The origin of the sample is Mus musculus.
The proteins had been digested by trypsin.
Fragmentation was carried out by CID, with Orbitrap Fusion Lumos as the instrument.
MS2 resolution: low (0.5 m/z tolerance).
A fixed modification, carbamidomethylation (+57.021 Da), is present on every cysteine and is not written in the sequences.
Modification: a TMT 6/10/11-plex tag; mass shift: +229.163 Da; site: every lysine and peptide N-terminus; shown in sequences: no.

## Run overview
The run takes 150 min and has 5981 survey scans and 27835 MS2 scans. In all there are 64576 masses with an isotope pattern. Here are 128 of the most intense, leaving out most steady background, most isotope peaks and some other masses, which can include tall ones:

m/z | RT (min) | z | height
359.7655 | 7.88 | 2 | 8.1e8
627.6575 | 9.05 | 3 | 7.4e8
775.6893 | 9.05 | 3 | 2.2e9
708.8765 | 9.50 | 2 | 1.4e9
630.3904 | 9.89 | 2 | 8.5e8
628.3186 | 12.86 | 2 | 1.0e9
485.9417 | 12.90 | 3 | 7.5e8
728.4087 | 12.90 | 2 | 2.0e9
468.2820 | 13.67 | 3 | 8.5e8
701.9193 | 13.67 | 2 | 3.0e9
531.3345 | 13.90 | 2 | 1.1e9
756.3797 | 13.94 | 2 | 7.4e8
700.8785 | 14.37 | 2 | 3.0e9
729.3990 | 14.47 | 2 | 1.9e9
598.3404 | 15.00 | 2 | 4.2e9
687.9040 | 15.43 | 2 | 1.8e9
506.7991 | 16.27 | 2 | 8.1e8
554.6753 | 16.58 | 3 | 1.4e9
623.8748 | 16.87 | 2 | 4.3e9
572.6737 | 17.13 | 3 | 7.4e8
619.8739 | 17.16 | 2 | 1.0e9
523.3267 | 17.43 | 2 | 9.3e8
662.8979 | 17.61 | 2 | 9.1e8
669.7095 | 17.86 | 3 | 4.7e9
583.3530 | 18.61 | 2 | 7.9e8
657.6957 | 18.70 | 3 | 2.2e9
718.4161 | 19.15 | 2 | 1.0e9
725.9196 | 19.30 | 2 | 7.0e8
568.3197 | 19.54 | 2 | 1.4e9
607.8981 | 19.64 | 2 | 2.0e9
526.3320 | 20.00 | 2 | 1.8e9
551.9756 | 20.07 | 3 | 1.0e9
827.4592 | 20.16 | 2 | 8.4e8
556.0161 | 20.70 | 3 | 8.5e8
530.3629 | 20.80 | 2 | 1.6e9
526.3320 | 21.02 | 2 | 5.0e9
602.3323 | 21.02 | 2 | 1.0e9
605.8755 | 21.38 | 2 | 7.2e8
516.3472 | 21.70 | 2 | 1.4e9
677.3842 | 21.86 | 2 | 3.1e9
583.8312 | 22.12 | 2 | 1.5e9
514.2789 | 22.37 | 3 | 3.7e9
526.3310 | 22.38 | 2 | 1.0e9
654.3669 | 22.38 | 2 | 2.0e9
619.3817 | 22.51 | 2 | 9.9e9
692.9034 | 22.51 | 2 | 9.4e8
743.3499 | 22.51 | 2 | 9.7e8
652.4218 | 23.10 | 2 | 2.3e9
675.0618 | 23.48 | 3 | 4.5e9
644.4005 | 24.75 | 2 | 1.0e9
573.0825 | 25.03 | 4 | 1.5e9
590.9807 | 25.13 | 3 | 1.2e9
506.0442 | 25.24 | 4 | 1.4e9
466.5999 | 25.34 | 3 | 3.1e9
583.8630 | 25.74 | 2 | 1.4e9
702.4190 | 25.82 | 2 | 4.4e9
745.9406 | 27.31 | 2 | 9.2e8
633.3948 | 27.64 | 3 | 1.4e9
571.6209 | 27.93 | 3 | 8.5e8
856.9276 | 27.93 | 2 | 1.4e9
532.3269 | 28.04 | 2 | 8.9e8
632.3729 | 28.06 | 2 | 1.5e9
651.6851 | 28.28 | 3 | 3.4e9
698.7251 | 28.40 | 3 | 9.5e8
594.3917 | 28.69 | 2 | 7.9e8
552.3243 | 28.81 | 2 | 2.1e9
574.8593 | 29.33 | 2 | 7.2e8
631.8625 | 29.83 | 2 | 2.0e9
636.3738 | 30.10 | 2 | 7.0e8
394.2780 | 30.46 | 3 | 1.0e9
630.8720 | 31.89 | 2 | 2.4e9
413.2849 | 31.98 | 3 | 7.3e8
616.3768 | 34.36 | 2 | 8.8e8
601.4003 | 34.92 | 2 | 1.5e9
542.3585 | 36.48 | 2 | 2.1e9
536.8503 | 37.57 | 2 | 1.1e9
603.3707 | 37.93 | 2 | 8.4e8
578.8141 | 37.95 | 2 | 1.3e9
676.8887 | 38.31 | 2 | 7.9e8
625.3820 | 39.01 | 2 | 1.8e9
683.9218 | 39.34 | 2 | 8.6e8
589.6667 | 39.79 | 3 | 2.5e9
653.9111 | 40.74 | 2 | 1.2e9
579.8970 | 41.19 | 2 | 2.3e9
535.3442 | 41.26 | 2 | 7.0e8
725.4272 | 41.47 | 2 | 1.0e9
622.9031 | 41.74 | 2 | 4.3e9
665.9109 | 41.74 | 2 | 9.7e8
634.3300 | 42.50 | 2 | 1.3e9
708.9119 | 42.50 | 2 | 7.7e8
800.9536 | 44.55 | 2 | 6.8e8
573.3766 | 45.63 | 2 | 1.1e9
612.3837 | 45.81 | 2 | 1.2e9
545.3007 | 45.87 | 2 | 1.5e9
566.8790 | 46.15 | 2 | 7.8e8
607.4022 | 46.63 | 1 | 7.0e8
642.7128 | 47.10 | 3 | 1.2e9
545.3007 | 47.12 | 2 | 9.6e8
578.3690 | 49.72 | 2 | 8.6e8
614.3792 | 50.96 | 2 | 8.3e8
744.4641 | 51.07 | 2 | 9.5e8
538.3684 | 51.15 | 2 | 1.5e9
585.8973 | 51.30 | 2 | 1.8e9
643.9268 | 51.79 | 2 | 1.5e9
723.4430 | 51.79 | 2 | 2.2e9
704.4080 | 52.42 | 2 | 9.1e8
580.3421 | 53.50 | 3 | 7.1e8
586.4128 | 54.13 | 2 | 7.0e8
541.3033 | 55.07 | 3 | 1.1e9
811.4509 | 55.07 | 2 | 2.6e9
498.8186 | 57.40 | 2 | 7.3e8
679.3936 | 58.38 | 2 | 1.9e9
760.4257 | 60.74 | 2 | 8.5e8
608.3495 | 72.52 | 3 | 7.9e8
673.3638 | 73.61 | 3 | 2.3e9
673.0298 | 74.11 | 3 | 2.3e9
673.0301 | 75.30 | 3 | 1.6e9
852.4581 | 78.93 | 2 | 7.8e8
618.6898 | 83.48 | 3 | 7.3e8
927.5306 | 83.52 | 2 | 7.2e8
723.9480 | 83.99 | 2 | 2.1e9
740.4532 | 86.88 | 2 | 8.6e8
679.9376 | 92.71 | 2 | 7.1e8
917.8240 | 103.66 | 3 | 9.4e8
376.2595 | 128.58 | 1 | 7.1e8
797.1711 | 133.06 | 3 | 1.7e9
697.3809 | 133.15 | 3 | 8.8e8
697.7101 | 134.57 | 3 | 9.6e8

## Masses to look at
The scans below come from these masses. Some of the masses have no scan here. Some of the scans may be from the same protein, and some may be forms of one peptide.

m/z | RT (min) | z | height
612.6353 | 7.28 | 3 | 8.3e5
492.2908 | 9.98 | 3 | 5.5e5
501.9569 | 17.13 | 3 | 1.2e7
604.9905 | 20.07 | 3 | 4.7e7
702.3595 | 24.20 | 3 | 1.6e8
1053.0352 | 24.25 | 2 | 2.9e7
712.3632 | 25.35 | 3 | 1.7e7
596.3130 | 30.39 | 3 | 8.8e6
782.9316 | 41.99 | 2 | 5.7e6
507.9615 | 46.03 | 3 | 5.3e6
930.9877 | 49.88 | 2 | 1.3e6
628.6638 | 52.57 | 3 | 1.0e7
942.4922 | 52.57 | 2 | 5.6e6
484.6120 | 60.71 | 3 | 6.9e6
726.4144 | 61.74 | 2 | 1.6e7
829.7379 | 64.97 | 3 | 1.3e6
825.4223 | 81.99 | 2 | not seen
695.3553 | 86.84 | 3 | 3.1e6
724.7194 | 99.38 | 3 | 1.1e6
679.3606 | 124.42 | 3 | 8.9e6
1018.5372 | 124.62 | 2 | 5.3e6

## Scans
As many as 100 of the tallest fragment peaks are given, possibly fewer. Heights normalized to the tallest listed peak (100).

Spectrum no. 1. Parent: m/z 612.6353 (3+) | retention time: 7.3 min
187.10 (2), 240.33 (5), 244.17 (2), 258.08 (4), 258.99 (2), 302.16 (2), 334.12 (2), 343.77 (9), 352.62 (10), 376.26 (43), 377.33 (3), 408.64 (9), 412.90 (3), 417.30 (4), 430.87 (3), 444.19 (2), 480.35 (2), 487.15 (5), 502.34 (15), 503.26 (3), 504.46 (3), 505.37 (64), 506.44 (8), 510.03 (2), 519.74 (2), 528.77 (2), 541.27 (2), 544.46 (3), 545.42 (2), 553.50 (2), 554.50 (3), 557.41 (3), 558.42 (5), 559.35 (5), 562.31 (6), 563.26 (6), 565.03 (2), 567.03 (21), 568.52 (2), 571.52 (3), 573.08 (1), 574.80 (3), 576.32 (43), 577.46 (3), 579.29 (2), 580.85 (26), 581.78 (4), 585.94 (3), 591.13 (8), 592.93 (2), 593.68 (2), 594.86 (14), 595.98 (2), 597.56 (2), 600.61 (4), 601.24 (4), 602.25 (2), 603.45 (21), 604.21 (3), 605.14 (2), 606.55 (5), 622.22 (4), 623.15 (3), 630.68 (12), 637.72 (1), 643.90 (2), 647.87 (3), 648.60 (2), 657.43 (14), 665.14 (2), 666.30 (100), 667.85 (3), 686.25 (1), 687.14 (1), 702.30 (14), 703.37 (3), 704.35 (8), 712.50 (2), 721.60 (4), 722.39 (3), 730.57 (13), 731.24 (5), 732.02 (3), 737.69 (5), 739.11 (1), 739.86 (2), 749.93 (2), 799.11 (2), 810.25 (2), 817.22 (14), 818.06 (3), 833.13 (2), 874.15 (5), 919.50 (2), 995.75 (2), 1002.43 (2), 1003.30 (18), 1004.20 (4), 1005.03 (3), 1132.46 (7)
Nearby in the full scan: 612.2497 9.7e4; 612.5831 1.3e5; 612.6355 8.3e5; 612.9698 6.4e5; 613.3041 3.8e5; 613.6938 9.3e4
Fragment matches: {"y(1)": 376.26, "y(2)": 505.37, "y(3)": 576.32, "y(4)": 704.35, "y(4)^2": 352.62, "b(4)": 702.30, "b(5)": 817.22, "b(7)": 1003.30, "b(7)^2": 502.34, "b(8)": 1132.46, "b(8)^2": 567.03, "b(9)^2": 630.68, "b(10)^2": 666.30, "b(10)-H2O^2": 657.43, "y(11)-H2O^2 or b(11)^2": 730.57, "y(1) M+1": 377.33, "y(2) M+1": 506.44, "y(3) M+1": 577.46, "b(4) M+1": 703.37, "b(5) M+1": 818.06, "b(7) M+1": 1004.20}
Candidate: EDEVDGEEQAEK [secure, 99%]

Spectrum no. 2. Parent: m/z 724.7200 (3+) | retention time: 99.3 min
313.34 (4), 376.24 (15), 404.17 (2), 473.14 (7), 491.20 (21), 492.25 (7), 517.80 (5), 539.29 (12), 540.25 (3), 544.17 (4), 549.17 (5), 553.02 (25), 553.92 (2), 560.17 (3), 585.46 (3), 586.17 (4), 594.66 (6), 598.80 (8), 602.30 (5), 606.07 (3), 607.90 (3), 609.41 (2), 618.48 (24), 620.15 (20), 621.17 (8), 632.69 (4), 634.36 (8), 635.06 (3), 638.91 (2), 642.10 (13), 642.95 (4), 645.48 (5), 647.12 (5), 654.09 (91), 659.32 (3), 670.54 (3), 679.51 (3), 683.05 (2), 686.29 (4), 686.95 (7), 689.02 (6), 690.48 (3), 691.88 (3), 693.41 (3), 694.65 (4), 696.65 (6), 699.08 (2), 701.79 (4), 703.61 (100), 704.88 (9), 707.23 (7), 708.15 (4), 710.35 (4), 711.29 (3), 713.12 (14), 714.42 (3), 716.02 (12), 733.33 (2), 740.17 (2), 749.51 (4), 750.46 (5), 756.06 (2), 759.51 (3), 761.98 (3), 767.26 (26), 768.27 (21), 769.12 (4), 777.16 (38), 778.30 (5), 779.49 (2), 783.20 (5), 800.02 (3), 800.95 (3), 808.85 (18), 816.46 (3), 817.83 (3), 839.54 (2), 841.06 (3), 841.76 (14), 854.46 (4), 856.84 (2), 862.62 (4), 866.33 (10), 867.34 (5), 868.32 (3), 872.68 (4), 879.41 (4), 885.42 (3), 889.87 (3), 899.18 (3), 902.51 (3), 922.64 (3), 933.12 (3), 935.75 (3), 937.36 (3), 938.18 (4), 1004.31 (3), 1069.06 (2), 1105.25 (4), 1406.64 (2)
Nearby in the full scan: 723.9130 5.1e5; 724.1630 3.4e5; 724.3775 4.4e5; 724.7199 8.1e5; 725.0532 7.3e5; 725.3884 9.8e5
Fragment matches: {"y(1)": 376.24, "y(2)": 491.20, "y(3)": 620.15, "y(4)": 767.26, "y(5)": 866.33, "y(6)": 937.36, "b(10)^2": 553.02, "b(11)^2": 618.48, "b(12)^2": 654.09, "b(13)^2": 703.61, "b(14)^2": 777.16, "b(15)^2": 841.76, "y(2) M+1": 492.25, "y(3) M+1": 621.17, "y(5) M+1": 867.34}
Candidate: VTMGSGSLAAMAVFEDK [secure, 99%]

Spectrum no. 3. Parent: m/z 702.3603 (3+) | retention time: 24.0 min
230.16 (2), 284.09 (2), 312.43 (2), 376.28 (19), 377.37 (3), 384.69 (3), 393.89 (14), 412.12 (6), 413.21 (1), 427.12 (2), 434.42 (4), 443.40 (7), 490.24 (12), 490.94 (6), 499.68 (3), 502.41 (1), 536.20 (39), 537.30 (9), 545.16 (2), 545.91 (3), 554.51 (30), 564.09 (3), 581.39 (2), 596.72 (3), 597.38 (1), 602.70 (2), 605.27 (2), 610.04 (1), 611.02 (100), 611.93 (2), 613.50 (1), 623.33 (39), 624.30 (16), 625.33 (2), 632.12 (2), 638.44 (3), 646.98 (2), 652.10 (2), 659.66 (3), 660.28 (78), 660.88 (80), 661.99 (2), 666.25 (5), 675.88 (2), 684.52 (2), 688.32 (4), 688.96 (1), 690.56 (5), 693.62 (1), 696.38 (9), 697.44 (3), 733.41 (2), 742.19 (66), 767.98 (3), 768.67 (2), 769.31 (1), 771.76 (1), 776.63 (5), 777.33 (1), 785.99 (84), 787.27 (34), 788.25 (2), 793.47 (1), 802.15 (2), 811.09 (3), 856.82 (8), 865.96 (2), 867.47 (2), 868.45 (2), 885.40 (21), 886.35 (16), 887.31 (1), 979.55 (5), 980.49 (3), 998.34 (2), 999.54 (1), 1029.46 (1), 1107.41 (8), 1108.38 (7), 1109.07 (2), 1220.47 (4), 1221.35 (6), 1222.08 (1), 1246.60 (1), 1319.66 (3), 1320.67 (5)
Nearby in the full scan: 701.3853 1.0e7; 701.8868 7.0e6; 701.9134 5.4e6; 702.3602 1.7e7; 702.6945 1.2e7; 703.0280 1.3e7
Fragment matches: {"y(1)": 376.28, "y(2)": 536.20, "y(3)": 623.33, "y(4)^2": 393.89, "y(5)": 885.40, "y(6)^2": 499.68, "b(7)": 979.55, "b(7)^2": 490.24, "b(8)": 1107.41, "b(8)^2": 554.51, "b(9)": 1220.47, "b(9)^2": 611.02, "b(10)": 1319.66, "b(10)^2": 660.28, "b(11)^2": 742.19, "y(5)-H2O": 867.47, "b(8)-H2O^2": 545.16, "b(13)-H2O^2 or b(13)-NH3^2": 856.82, "y(1) M+1": 377.37, "y(2) M+1": 537.30, "y(3) M+1": 624.30}
Candidate: TSYDPGEQIVYSCK [secure, 99%]

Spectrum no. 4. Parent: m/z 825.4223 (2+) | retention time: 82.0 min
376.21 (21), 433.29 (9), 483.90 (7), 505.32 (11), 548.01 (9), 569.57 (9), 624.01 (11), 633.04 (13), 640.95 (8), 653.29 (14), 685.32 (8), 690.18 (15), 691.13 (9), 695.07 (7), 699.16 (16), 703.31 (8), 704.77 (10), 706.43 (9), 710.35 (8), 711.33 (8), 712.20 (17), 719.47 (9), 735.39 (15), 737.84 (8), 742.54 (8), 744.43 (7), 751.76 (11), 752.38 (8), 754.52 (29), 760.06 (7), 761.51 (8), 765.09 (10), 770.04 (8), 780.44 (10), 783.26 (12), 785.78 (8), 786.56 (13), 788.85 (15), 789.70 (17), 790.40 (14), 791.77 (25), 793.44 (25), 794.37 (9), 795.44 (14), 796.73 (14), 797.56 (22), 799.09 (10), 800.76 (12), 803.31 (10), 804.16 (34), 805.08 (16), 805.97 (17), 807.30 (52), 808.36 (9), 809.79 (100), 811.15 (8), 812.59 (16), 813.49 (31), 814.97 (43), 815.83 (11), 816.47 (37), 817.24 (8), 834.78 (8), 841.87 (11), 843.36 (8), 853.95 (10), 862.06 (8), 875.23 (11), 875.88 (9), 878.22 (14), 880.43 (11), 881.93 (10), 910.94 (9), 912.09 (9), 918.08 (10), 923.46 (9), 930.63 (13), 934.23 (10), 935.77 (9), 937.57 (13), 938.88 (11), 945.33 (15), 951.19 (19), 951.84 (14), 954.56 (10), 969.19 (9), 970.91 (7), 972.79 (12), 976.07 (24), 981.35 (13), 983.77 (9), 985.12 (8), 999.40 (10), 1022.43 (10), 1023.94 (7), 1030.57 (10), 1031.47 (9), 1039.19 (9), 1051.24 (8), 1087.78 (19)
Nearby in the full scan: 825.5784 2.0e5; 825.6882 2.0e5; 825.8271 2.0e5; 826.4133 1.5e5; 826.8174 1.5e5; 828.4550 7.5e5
Fragment matches: no assignments
Candidate: not identified

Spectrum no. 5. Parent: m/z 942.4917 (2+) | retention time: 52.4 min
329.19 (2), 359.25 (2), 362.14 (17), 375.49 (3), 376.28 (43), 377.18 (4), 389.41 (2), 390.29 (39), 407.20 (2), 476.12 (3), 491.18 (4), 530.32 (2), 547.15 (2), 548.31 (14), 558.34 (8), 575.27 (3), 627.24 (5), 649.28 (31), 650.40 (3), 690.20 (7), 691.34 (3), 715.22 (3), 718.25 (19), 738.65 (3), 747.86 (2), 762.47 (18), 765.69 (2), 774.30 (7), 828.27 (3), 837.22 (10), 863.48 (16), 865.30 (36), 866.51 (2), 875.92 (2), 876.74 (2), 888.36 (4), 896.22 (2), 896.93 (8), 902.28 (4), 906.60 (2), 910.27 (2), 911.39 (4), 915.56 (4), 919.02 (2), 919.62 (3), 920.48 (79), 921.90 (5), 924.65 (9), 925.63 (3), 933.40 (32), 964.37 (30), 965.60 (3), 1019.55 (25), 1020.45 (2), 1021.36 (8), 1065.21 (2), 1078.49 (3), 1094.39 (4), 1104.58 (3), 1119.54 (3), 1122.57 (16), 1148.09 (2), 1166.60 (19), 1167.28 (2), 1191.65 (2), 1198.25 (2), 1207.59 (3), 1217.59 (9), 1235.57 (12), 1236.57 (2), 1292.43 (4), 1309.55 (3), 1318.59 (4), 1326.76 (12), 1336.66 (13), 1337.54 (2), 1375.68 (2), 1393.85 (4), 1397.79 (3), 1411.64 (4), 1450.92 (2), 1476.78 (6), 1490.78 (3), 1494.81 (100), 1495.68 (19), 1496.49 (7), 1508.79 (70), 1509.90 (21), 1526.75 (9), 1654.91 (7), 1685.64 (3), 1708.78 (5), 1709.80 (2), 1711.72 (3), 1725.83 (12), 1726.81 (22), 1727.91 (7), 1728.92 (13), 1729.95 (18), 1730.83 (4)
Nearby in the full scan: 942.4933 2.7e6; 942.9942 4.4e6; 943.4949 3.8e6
Fragment matches: {"y(1)": 376.28, "y(2)": 491.18, "y(3)": 548.31, "y(4)": 649.28, "y(5)": 762.47, "y(6)": 863.48, "y(7)": 920.48, "y(8)": 1019.55, "y(9)": 1166.60, "y(10)": 1326.76, "y(11)": 1397.79, "y(12)": 1494.81, "y(12)^2": 747.86, "b(1)": 390.29, "b(3)": 558.34, "b(4)": 718.25, "b(5)": 865.30, "b(6)": 964.37, "b(7)": 1021.36, "b(8)": 1122.57, "b(9)": 1235.57, "b(10)": 1336.66, "b(12)": 1508.79, "y(1)-NH3": 359.25, "y(10)-NH3": 1309.55, "y(12)-H2O": 1476.78, "b(8)-H2O": 1104.58, "b(9)-H2O": 1217.59, "b(10)-H2O": 1318.59, "b(11)-H2O": 1375.68, "b(12)-H2O": 1490.78, "a(1)": 362.14, "a(9)": 1207.59, "p-H2O^2": 933.40, "y(1) M+1": 377.18, "y(4) M+1": 650.40, "y(8) M+1": 1020.45, "b(9) M+1": 1236.57, "b(10) M+1": 1337.54, "y(12) M+1": 1495.68, "b(12) M+1": 1509.90}
Candidate: CPACFVGTITGDK [secure, 99%]

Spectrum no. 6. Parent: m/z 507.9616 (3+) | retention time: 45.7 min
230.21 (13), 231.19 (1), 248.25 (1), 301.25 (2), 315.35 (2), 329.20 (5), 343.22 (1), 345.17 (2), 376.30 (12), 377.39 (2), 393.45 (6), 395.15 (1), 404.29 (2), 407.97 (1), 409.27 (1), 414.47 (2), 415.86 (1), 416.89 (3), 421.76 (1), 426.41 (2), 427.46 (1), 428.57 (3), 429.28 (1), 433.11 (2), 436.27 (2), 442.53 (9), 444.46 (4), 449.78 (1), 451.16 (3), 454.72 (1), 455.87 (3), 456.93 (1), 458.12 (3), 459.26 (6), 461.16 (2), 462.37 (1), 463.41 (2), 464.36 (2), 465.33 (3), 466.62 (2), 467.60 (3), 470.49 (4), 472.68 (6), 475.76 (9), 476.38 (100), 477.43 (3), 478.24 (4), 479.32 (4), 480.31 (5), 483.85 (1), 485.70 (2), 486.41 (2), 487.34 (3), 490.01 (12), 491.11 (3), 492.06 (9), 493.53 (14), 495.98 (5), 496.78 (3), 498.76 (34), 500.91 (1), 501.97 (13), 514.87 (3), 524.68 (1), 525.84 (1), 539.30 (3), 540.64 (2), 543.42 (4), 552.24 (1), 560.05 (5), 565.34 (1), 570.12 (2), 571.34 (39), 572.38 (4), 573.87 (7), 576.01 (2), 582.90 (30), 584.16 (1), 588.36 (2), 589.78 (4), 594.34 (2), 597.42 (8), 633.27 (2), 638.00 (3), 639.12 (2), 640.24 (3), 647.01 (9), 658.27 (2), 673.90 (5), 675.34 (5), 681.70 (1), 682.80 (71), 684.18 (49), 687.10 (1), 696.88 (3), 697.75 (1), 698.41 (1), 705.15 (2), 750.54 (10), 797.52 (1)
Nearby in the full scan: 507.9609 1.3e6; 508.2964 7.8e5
Fragment matches: {"y(1)": 376.30, "y(2)": 539.30, "b(1)": 329.20, "b(7)^2": 492.06, "a(1)": 301.25, "b(2) or b(6)^2": 442.53, "p-H2O^3": 501.97, "y(1) M+1": 377.39}
Candidate: VIEGSFVYK with a sodium ion in place of a proton (+21.982 Da) (unlocalised) [uncertain, 40%]

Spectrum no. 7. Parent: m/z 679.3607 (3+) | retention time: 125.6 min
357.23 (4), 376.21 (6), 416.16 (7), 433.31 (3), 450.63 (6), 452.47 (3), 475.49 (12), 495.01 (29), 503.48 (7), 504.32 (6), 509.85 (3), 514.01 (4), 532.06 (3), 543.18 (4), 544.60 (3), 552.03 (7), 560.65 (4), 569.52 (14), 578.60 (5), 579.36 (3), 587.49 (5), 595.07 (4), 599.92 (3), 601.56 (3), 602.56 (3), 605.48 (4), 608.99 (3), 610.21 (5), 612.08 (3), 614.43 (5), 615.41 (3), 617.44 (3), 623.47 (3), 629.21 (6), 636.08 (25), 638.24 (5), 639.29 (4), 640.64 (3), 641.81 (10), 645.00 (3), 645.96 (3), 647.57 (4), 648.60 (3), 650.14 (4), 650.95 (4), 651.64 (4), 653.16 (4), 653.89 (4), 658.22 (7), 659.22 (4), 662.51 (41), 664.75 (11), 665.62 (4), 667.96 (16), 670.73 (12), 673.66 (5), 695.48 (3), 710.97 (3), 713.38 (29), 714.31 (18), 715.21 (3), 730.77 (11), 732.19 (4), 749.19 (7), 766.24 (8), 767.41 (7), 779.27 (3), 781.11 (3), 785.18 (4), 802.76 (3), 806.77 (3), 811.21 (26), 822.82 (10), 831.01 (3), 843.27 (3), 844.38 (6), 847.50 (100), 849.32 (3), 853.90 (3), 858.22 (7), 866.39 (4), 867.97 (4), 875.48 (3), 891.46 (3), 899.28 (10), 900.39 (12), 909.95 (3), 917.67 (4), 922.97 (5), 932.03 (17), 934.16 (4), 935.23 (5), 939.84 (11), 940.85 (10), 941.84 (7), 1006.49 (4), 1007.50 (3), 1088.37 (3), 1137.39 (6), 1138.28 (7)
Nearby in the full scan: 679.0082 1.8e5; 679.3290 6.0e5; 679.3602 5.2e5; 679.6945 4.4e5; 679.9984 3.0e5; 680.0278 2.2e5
Fragment matches: {"y(6)": 713.38, "y(7)": 899.28, "b(3)": 638.24, "b(6)^2": 475.49, "b(7)": 1006.49, "b(8)^2": 569.52, "b(9)^2": 662.51, "b(7)-H2O^2": 495.01, "b(7) M+1": 1007.50}
Candidate: FTCPLTGMWPINTLR [probable, 90%]

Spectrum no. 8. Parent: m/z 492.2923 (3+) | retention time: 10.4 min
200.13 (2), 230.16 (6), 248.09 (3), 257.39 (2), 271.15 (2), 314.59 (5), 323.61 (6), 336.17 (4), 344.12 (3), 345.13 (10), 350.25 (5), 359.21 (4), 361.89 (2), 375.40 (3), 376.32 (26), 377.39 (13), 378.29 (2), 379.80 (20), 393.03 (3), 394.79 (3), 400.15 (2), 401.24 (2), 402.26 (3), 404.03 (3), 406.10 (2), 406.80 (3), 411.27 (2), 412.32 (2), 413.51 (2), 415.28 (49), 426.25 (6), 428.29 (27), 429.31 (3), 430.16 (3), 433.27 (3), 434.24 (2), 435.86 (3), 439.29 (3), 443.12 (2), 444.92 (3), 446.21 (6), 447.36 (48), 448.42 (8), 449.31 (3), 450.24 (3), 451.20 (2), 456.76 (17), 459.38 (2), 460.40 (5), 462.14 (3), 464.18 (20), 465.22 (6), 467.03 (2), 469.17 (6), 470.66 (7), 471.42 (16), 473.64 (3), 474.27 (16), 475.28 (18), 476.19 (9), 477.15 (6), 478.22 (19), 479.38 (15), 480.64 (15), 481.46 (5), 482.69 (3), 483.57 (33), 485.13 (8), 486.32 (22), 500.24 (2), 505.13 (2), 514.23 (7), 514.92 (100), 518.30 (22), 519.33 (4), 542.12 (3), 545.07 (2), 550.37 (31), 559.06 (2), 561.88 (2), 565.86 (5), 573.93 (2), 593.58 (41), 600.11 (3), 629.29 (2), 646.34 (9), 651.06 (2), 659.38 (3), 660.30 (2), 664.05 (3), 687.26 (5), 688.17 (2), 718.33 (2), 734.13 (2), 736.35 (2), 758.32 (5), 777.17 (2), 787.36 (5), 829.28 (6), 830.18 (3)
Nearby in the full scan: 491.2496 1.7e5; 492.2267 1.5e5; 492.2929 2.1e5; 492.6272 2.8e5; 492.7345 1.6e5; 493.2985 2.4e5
Fragment matches: {"y(1)": 376.32, "y(2)": 447.36, "y(3)": 518.30, "y(4)": 646.34, "b(2)": 446.21, "b(5)": 758.32, "b(5)^2": 379.80, "b(6)^2": 415.28, "b(8)^2": 514.92, "b(9)^2": 550.37, "b(2)-H2O": 428.29, "p-H2O^3": 486.32, "y(2) M+1": 448.42, "y(3) M+1": 519.33}
Candidate: SELQAAQAAK [secure, 99%]

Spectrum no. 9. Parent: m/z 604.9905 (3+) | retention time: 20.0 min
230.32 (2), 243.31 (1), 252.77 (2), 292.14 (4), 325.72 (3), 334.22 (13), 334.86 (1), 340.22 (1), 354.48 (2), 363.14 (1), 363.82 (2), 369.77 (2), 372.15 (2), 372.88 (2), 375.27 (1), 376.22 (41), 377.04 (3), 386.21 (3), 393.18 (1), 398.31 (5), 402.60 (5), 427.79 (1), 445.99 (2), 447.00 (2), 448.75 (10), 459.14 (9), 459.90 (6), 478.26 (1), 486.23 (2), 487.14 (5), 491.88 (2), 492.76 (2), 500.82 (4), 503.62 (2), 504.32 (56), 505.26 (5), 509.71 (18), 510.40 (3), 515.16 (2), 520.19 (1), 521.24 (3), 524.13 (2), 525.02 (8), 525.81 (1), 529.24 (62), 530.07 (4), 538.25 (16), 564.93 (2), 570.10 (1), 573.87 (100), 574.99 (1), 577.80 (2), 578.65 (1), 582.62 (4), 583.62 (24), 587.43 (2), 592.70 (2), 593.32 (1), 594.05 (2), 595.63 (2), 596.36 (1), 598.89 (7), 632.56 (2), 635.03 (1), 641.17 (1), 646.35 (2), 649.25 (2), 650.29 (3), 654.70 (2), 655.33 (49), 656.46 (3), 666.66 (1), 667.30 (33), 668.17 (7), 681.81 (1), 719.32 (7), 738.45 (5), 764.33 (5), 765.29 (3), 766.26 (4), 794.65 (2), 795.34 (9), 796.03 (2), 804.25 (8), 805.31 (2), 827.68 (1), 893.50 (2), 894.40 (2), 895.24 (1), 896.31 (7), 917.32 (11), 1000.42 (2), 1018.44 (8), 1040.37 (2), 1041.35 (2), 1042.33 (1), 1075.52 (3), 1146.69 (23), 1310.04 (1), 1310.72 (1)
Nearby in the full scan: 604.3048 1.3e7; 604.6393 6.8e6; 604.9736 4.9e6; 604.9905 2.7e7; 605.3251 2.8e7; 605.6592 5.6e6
Fragment matches: {"y(1)": 376.22, "y(2)": 504.32, "y(2)^2": 252.77, "y(3)": 667.30, "y(3)^2": 334.22, "y(4)": 738.45, "y(5)": 795.34, "y(5)^2": 398.31, "y(6)": 896.31, "y(6)^2": 448.75, "b(2)": 386.21, "b(5)": 804.25, "b(6)": 917.32, "b(6)^2": 459.14, "b(7)": 1018.44, "b(7)^2": 509.71, "b(8)": 1075.52, "b(8)^2": 538.25, "b(9)": 1146.69, "b(9)^2": 573.87, "b(10)^2": 655.33, "b(11)^2": 719.32, "y(2)-NH3": 487.14, "y(3)-NH3": 650.29, "b(7)-H2O^2": 500.82, "b(8)-H2O^2": 529.24, "y(1) M+1": 377.04, "y(3) M+1": 668.17, "b(5) M+1": 805.31}
Candidate: GVCEEITGAYQK [secure, 99%]

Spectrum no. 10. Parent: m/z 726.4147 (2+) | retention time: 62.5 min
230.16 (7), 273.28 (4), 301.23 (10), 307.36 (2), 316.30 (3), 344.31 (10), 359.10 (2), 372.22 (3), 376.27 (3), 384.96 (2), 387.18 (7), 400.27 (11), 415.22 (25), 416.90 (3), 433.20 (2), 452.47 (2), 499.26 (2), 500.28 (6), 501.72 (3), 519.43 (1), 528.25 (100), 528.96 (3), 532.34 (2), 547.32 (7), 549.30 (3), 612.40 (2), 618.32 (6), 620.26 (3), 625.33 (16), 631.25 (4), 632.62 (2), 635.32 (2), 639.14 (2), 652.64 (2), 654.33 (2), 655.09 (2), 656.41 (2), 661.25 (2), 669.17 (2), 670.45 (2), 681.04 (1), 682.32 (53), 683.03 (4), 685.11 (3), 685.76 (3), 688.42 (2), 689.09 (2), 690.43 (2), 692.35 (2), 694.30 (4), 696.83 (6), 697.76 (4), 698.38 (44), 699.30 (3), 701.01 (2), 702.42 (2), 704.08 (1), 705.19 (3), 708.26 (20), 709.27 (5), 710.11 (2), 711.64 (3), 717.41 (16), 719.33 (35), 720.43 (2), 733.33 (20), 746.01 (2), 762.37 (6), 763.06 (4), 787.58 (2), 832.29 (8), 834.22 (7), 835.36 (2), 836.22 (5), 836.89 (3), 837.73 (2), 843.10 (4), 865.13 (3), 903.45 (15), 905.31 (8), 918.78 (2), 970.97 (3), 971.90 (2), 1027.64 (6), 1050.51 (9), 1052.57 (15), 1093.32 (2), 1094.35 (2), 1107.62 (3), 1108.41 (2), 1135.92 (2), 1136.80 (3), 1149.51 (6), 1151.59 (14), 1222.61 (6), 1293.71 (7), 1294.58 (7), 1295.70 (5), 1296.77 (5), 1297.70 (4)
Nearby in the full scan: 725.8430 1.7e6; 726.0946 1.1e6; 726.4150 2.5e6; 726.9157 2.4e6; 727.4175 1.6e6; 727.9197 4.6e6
Fragment matches: {"y(4)": 549.30, "y(5)": 620.26, "y(6)": 719.33, "y(9)": 1052.57, "y(10)": 1151.59, "b(1)": 301.23, "b(2)": 400.27, "b(3)": 547.32, "b(4)": 618.32, "b(5)": 733.33, "b(6)": 832.29, "b(7)": 903.45, "b(8)": 1050.51, "b(9)": 1149.51, "y(6)-NH3": 702.42, "a(2)": 372.22, "p-H2O^2": 717.41, "y(6) M+1": 720.43}
Candidate: AVFADVAFVQR [secure, 99%]

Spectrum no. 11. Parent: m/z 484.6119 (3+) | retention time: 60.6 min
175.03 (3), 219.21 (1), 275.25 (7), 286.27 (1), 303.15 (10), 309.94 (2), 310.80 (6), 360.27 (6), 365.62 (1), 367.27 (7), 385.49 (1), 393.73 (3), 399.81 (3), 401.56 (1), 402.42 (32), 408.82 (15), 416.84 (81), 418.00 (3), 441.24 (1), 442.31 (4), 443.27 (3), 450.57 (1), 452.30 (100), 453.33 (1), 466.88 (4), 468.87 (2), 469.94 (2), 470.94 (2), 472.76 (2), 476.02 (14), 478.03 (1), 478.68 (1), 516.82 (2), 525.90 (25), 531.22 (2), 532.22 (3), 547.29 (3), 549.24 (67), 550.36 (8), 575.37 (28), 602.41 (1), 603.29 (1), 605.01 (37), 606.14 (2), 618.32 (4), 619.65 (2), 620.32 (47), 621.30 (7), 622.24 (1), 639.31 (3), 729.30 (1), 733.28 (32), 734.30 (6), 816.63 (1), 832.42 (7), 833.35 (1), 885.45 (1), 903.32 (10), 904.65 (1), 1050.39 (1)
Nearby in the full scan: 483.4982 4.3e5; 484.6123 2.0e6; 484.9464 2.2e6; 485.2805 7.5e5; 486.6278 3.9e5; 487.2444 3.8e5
Same neutral mass as scan 10, in a different charge state, but 2 min earlier. The peaks in common include scan 10's b(3), b(4), b(5), b(6), b(7), y(4) and y(5).
Fragment matches: {"y(1)": 175.03, "y(2)": 303.15, "y(3)": 402.42, "y(4)": 549.24, "y(4)^2": 275.25, "y(5)": 620.32, "y(5)^2": 310.80, "y(6)^2": 360.27, "b(3)": 547.29, "b(4)": 618.32, "b(5)": 733.28, "b(5)^2": 367.27, "b(6)": 832.42, "b(6)^2": 416.84, "b(7)": 903.32, "b(7)^2": 452.30, "b(8)^2": 525.90, "b(9)^2": 575.37, "b(10)^2": 639.31, "y(4)-NH3": 532.22, "y(7)-H2O^2": 408.82, "b(8)-H2O^2": 516.82, "y(4) M+1": 550.36, "y(5) M+1": 621.30, "b(5) M+1": 734.30, "b(6) M+1": 833.35}
Candidate: AVFADVAFVQR [secure, 99%]

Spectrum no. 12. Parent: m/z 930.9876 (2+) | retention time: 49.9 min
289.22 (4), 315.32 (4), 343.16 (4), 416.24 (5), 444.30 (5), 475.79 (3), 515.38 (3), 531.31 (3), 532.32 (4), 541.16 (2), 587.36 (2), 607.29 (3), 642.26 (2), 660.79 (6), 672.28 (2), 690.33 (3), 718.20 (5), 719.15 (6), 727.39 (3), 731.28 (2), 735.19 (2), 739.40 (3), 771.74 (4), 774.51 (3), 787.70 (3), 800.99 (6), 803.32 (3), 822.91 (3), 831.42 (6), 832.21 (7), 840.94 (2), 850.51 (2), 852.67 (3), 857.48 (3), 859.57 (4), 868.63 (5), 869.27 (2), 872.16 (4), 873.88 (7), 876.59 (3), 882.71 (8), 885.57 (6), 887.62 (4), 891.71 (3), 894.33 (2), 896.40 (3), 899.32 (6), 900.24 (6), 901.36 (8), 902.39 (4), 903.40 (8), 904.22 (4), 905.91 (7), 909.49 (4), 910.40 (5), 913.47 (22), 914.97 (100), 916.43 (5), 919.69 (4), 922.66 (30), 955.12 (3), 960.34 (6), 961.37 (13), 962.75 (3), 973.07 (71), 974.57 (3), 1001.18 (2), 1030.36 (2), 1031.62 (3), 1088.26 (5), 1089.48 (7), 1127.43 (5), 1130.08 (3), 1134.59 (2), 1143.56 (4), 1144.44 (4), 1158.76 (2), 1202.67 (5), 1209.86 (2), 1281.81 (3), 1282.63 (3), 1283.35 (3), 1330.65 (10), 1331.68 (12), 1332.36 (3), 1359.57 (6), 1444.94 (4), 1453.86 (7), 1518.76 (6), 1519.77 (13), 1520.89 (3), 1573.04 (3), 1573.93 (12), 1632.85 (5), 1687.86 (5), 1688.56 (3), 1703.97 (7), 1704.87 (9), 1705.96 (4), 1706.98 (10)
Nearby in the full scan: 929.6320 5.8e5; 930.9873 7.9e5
Fragment matches: {"y(2)": 289.22, "y(4)": 531.31, "y(7)": 901.36, "y(8)": 1030.36, "y(9)": 1143.56, "y(12)": 1518.76, "b(1)": 343.16, "b(4)": 718.20, "b(5)": 831.42, "b(6)": 960.34, "b(9)": 1330.65, "y(5)-H2O": 642.26, "a(1)": 315.32, "a(4)": 690.33, "y(7) M+1": 902.39}
Candidate: LCSQLEQLELENR [probable, 90%]

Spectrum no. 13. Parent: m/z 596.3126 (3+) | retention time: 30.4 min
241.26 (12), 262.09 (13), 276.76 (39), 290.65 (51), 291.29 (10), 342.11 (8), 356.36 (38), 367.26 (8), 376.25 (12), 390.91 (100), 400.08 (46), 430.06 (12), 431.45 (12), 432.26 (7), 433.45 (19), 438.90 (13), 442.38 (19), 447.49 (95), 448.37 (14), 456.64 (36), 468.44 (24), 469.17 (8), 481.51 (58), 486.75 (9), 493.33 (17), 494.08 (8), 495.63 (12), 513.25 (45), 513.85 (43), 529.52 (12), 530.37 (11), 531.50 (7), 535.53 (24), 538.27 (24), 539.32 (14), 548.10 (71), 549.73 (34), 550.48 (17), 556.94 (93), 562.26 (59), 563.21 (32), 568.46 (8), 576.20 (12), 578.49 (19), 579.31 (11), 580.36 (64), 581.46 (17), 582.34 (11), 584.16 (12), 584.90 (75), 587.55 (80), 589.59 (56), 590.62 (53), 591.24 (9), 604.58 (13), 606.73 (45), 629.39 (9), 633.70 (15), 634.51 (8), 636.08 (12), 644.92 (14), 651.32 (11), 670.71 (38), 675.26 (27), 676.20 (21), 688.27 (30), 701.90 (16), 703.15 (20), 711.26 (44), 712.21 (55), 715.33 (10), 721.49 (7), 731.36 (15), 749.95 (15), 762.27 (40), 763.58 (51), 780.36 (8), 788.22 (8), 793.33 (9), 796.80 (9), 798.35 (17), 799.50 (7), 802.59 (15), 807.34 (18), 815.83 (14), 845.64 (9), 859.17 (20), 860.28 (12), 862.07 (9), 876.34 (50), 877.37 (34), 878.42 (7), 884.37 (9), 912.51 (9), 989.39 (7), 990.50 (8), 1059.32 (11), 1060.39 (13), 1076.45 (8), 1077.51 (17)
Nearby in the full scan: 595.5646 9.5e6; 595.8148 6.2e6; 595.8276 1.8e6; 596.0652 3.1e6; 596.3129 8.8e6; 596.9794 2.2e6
Fragment matches: {"y(2)": 262.09, "y(4)": 562.26, "y(5)": 675.26, "y(6)": 762.27, "y(7)": 876.34, "y(7)^2": 438.90, "y(8)": 989.39, "y(9)": 1076.45, "b(1)": 367.26, "b(2)^2": 241.26, "b(3)": 580.36, "b(3)^2": 290.65, "b(4)^2": 356.36, "b(5)": 798.35, "b(6)^2": 456.64, "b(7)^2": 513.25, "b(8)^2": 556.94, "b(10)^2": 670.71, "b(11)^2": 763.58, "b(5)-H2O": 780.36, "y(10)^2 or b(9)-H2O^2": 604.58, "b(4) or y(12)^2": 711.26, "b(3) M+1": 581.46, "b(5) M+1": 799.50, "y(7) M+1": 877.37}
Candidate: HNVMSLNSINWSR [secure, 99%]

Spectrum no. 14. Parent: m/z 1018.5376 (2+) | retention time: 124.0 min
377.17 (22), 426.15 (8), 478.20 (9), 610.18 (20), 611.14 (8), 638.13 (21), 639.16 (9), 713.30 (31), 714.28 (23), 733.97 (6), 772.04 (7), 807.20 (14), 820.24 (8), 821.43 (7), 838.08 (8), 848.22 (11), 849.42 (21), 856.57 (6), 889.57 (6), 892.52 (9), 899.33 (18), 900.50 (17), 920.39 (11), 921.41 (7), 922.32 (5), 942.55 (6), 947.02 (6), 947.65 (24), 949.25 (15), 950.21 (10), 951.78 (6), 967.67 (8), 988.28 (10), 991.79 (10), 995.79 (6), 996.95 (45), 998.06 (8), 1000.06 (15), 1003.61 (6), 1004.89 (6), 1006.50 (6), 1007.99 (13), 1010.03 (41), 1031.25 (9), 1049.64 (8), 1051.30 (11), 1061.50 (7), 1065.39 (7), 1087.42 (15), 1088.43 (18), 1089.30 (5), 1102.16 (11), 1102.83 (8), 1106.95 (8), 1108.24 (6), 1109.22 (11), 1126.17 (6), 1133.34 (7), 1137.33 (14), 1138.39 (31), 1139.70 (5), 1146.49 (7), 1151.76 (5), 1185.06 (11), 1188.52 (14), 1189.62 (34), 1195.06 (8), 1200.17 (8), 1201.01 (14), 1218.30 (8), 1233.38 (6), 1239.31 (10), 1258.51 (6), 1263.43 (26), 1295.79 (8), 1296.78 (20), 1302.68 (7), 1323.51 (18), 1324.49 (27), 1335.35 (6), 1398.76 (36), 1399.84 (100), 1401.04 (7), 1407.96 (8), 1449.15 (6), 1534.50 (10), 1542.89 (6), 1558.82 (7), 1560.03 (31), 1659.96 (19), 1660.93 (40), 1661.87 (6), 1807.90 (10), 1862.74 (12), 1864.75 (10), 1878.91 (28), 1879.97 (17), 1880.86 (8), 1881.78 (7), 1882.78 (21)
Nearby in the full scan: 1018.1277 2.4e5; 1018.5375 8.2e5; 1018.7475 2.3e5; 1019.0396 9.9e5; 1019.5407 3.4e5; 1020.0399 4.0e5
The same neutral mass as scan 7, at another charge, but 2 min earlier. Recurring here: that scan's b(3), b(7), y(6) and y(7).
Fragment matches: {"y(6)": 713.30, "y(7)": 899.33, "y(9)": 1087.42, "y(10)": 1188.52, "y(12)": 1398.76, "y(13)": 1558.82, "y(14)": 1659.96, "b(1)": 377.17, "b(2)": 478.20, "b(3)": 638.13, "b(5)": 848.22, "b(6)": 949.25, "b(7)": 1006.50, "b(8)": 1137.33, "b(9)": 1323.51, "b(7)-H2O": 988.28, "a(3)": 610.18, "a(5)": 820.24, "b(3) M+1": 639.16, "b(6) M+1": 950.21}
Candidate: FTCPLTGMWPINTLR [secure, 99%]

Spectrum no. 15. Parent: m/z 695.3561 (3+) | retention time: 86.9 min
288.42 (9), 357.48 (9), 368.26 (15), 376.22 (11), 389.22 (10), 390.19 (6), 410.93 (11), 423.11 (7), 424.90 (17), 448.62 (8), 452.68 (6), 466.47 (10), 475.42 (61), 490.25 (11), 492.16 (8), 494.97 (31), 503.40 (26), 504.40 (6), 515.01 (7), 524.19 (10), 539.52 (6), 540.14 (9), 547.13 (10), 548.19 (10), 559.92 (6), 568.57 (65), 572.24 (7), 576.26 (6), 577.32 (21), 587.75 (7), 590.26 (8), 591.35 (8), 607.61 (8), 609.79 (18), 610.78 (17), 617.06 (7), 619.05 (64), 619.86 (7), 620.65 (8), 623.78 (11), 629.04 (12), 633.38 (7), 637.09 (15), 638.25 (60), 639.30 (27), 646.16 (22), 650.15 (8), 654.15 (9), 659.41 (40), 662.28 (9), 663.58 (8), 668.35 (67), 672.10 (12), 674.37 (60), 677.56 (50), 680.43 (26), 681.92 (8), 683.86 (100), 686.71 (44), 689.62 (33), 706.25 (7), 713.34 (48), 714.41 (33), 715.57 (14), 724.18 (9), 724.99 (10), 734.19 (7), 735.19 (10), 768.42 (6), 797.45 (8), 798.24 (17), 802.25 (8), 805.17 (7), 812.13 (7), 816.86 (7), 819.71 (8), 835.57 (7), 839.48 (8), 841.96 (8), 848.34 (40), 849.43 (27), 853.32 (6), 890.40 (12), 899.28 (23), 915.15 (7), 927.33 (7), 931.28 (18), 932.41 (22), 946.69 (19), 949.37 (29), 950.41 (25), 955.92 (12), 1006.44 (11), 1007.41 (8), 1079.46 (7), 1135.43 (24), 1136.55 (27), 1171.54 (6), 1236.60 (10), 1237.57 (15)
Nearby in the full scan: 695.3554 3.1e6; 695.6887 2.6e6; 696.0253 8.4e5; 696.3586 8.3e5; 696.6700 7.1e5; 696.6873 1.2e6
Relative to scan 14, this peptide measures about 47.99 Da heavier. Recurring here: that scan's b(3), b(6), b(7) and y(6). Moved by the same mass: that scan's y(9) to 1135.43, y(10) to 1236.60.
Fragment matches: {"y(3)": 389.22, "y(6)": 713.34, "y(7)^2": 466.47, "y(8)^2": 540.14, "y(9)": 1135.43, "y(10)": 1236.60, "y(10)^2": 619.05, "b(3)": 638.25, "b(6)": 949.37, "b(6)^2": 475.42, "b(7)": 1006.44, "b(8)^2": 577.32, "b(9)^2": 686.71, "b(14)^2": 955.92, "b(7)-H2O^2": 494.97, "b(4) or b(10)^2": 735.19, "b(5) or b(12)^2": 848.34, "p-H2O^3": 689.62, "b(3) M+1": 639.30, "b(7) M+1": 1007.41}
Candidate: FTCPLTGM[+15.9949]W[+31.9898]PINTLR [probable, 90%]

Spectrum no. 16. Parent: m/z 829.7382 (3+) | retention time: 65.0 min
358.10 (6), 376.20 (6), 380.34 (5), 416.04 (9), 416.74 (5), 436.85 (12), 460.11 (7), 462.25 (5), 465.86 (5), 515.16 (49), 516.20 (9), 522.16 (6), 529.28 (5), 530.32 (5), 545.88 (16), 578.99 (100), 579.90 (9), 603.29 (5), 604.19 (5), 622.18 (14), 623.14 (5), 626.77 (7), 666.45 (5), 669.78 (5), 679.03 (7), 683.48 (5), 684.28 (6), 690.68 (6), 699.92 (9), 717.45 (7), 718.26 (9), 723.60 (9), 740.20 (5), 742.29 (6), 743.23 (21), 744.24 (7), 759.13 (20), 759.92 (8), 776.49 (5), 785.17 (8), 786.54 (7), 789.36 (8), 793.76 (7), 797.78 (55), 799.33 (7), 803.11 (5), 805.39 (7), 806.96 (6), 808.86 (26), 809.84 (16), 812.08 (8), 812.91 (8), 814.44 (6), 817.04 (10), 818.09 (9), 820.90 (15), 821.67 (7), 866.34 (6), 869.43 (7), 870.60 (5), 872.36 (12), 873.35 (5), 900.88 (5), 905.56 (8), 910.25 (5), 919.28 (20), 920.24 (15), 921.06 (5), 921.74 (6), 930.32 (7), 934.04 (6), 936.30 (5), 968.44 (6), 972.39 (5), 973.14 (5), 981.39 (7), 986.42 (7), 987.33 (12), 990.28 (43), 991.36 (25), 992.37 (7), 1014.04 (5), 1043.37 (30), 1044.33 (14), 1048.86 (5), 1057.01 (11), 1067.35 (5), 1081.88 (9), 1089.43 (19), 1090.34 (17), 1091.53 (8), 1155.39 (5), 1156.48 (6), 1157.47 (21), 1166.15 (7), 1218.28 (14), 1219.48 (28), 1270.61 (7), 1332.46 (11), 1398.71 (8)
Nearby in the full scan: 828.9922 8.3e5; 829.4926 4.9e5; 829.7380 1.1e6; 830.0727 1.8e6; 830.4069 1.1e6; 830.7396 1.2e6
Fragment matches: {"y(4)": 462.25, "y(5)": 622.18, "y(6)": 759.13, "y(7)": 919.28, "y(8)": 990.28, "y(9)": 1089.43, "y(10)": 1218.28, "y(14)^2": 808.86, "y(17)^2": 987.33, "b(2)": 416.04, "b(3)": 515.16, "b(5)": 743.23, "b(6)": 872.36, "b(6)^2": 436.85, "b(8)": 1043.37, "b(9)": 1156.48, "b(9)^2": 578.99, "b(11)": 1398.71, "b(11)^2": 699.92, "b(17)^2": 1057.01, "b(19)^2": 1157.47, "y(3)-NH3": 358.10, "b(3) M+1": 516.20, "y(5) M+1": 623.14, "b(5) M+1": 744.24, "b(6) M+1": 873.35, "y(8) M+1": 991.36, "b(8) M+1": 1044.33}
Candidate: GEVPMEGNLLEVACHCSSLR [secure, 99%]

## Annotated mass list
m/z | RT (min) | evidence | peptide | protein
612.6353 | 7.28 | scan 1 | EDEVDGEEQAEK | Cfdp1
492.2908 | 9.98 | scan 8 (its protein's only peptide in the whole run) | SELQAAQAAK | Pcnt (rests on one peptide)
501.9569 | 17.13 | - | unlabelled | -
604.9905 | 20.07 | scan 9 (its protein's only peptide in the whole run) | GVCEEITGAYQK | Ambp (rests on one peptide)
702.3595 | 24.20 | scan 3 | TSYDPGEQIVYSCK | Apoh
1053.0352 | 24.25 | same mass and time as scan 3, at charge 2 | TSYDPGEQIVYSCK | Apoh
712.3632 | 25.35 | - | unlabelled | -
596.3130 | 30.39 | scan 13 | HNVMSLNSINWSR | Thnsl2
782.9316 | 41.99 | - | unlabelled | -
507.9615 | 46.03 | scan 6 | VIEGSFVYK, carrying a sodium ion in place of a proton (+21.982 Da) at an undetermined site (only a guess) | Gdi2, if the peptide is right
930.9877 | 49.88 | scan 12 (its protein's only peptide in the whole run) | LCSQLEQLELENR | Gripap1 (rests on one peptide)
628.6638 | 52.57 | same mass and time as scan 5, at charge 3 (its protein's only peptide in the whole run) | CPACFVGTITGDK | Pfas (rests on one peptide)
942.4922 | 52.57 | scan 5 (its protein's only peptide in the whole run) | CPACFVGTITGDK | Pfas (rests on one peptide)
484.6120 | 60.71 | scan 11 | AVFADVAFVQR | Thnsl2
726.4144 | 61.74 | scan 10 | AVFADVAFVQR | Thnsl2
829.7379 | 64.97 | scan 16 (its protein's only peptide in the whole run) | GEVPMEGNLLEVACHCSSLR | Svil (rests on one peptide)
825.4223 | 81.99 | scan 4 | unlabelled | -
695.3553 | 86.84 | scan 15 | FTCPLTGM[+15.9949]W[+31.9898]PINTLR | Apoh
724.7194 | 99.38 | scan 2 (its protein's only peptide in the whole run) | VTMGSGSLAAMAVFEDK | Psmb7 (rests on one peptide)
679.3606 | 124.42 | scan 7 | FTCPLTGMWPINTLR | Apoh
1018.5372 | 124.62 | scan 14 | FTCPLTGMWPINTLR | Apoh

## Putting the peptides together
- Scans 3, 7, 14 and 15: 2 peptides of Beta-2-glycoprotein 1 (Apoh, Q01339). These scans cover residues 39-52 and 64-78 of its 345 residues.
- Scans 10, 11 and 13: 2 peptides of Threonine synthase-like 2 (Thnsl2, Q80W22). These scans cover residues 204-227 of its 483 residues.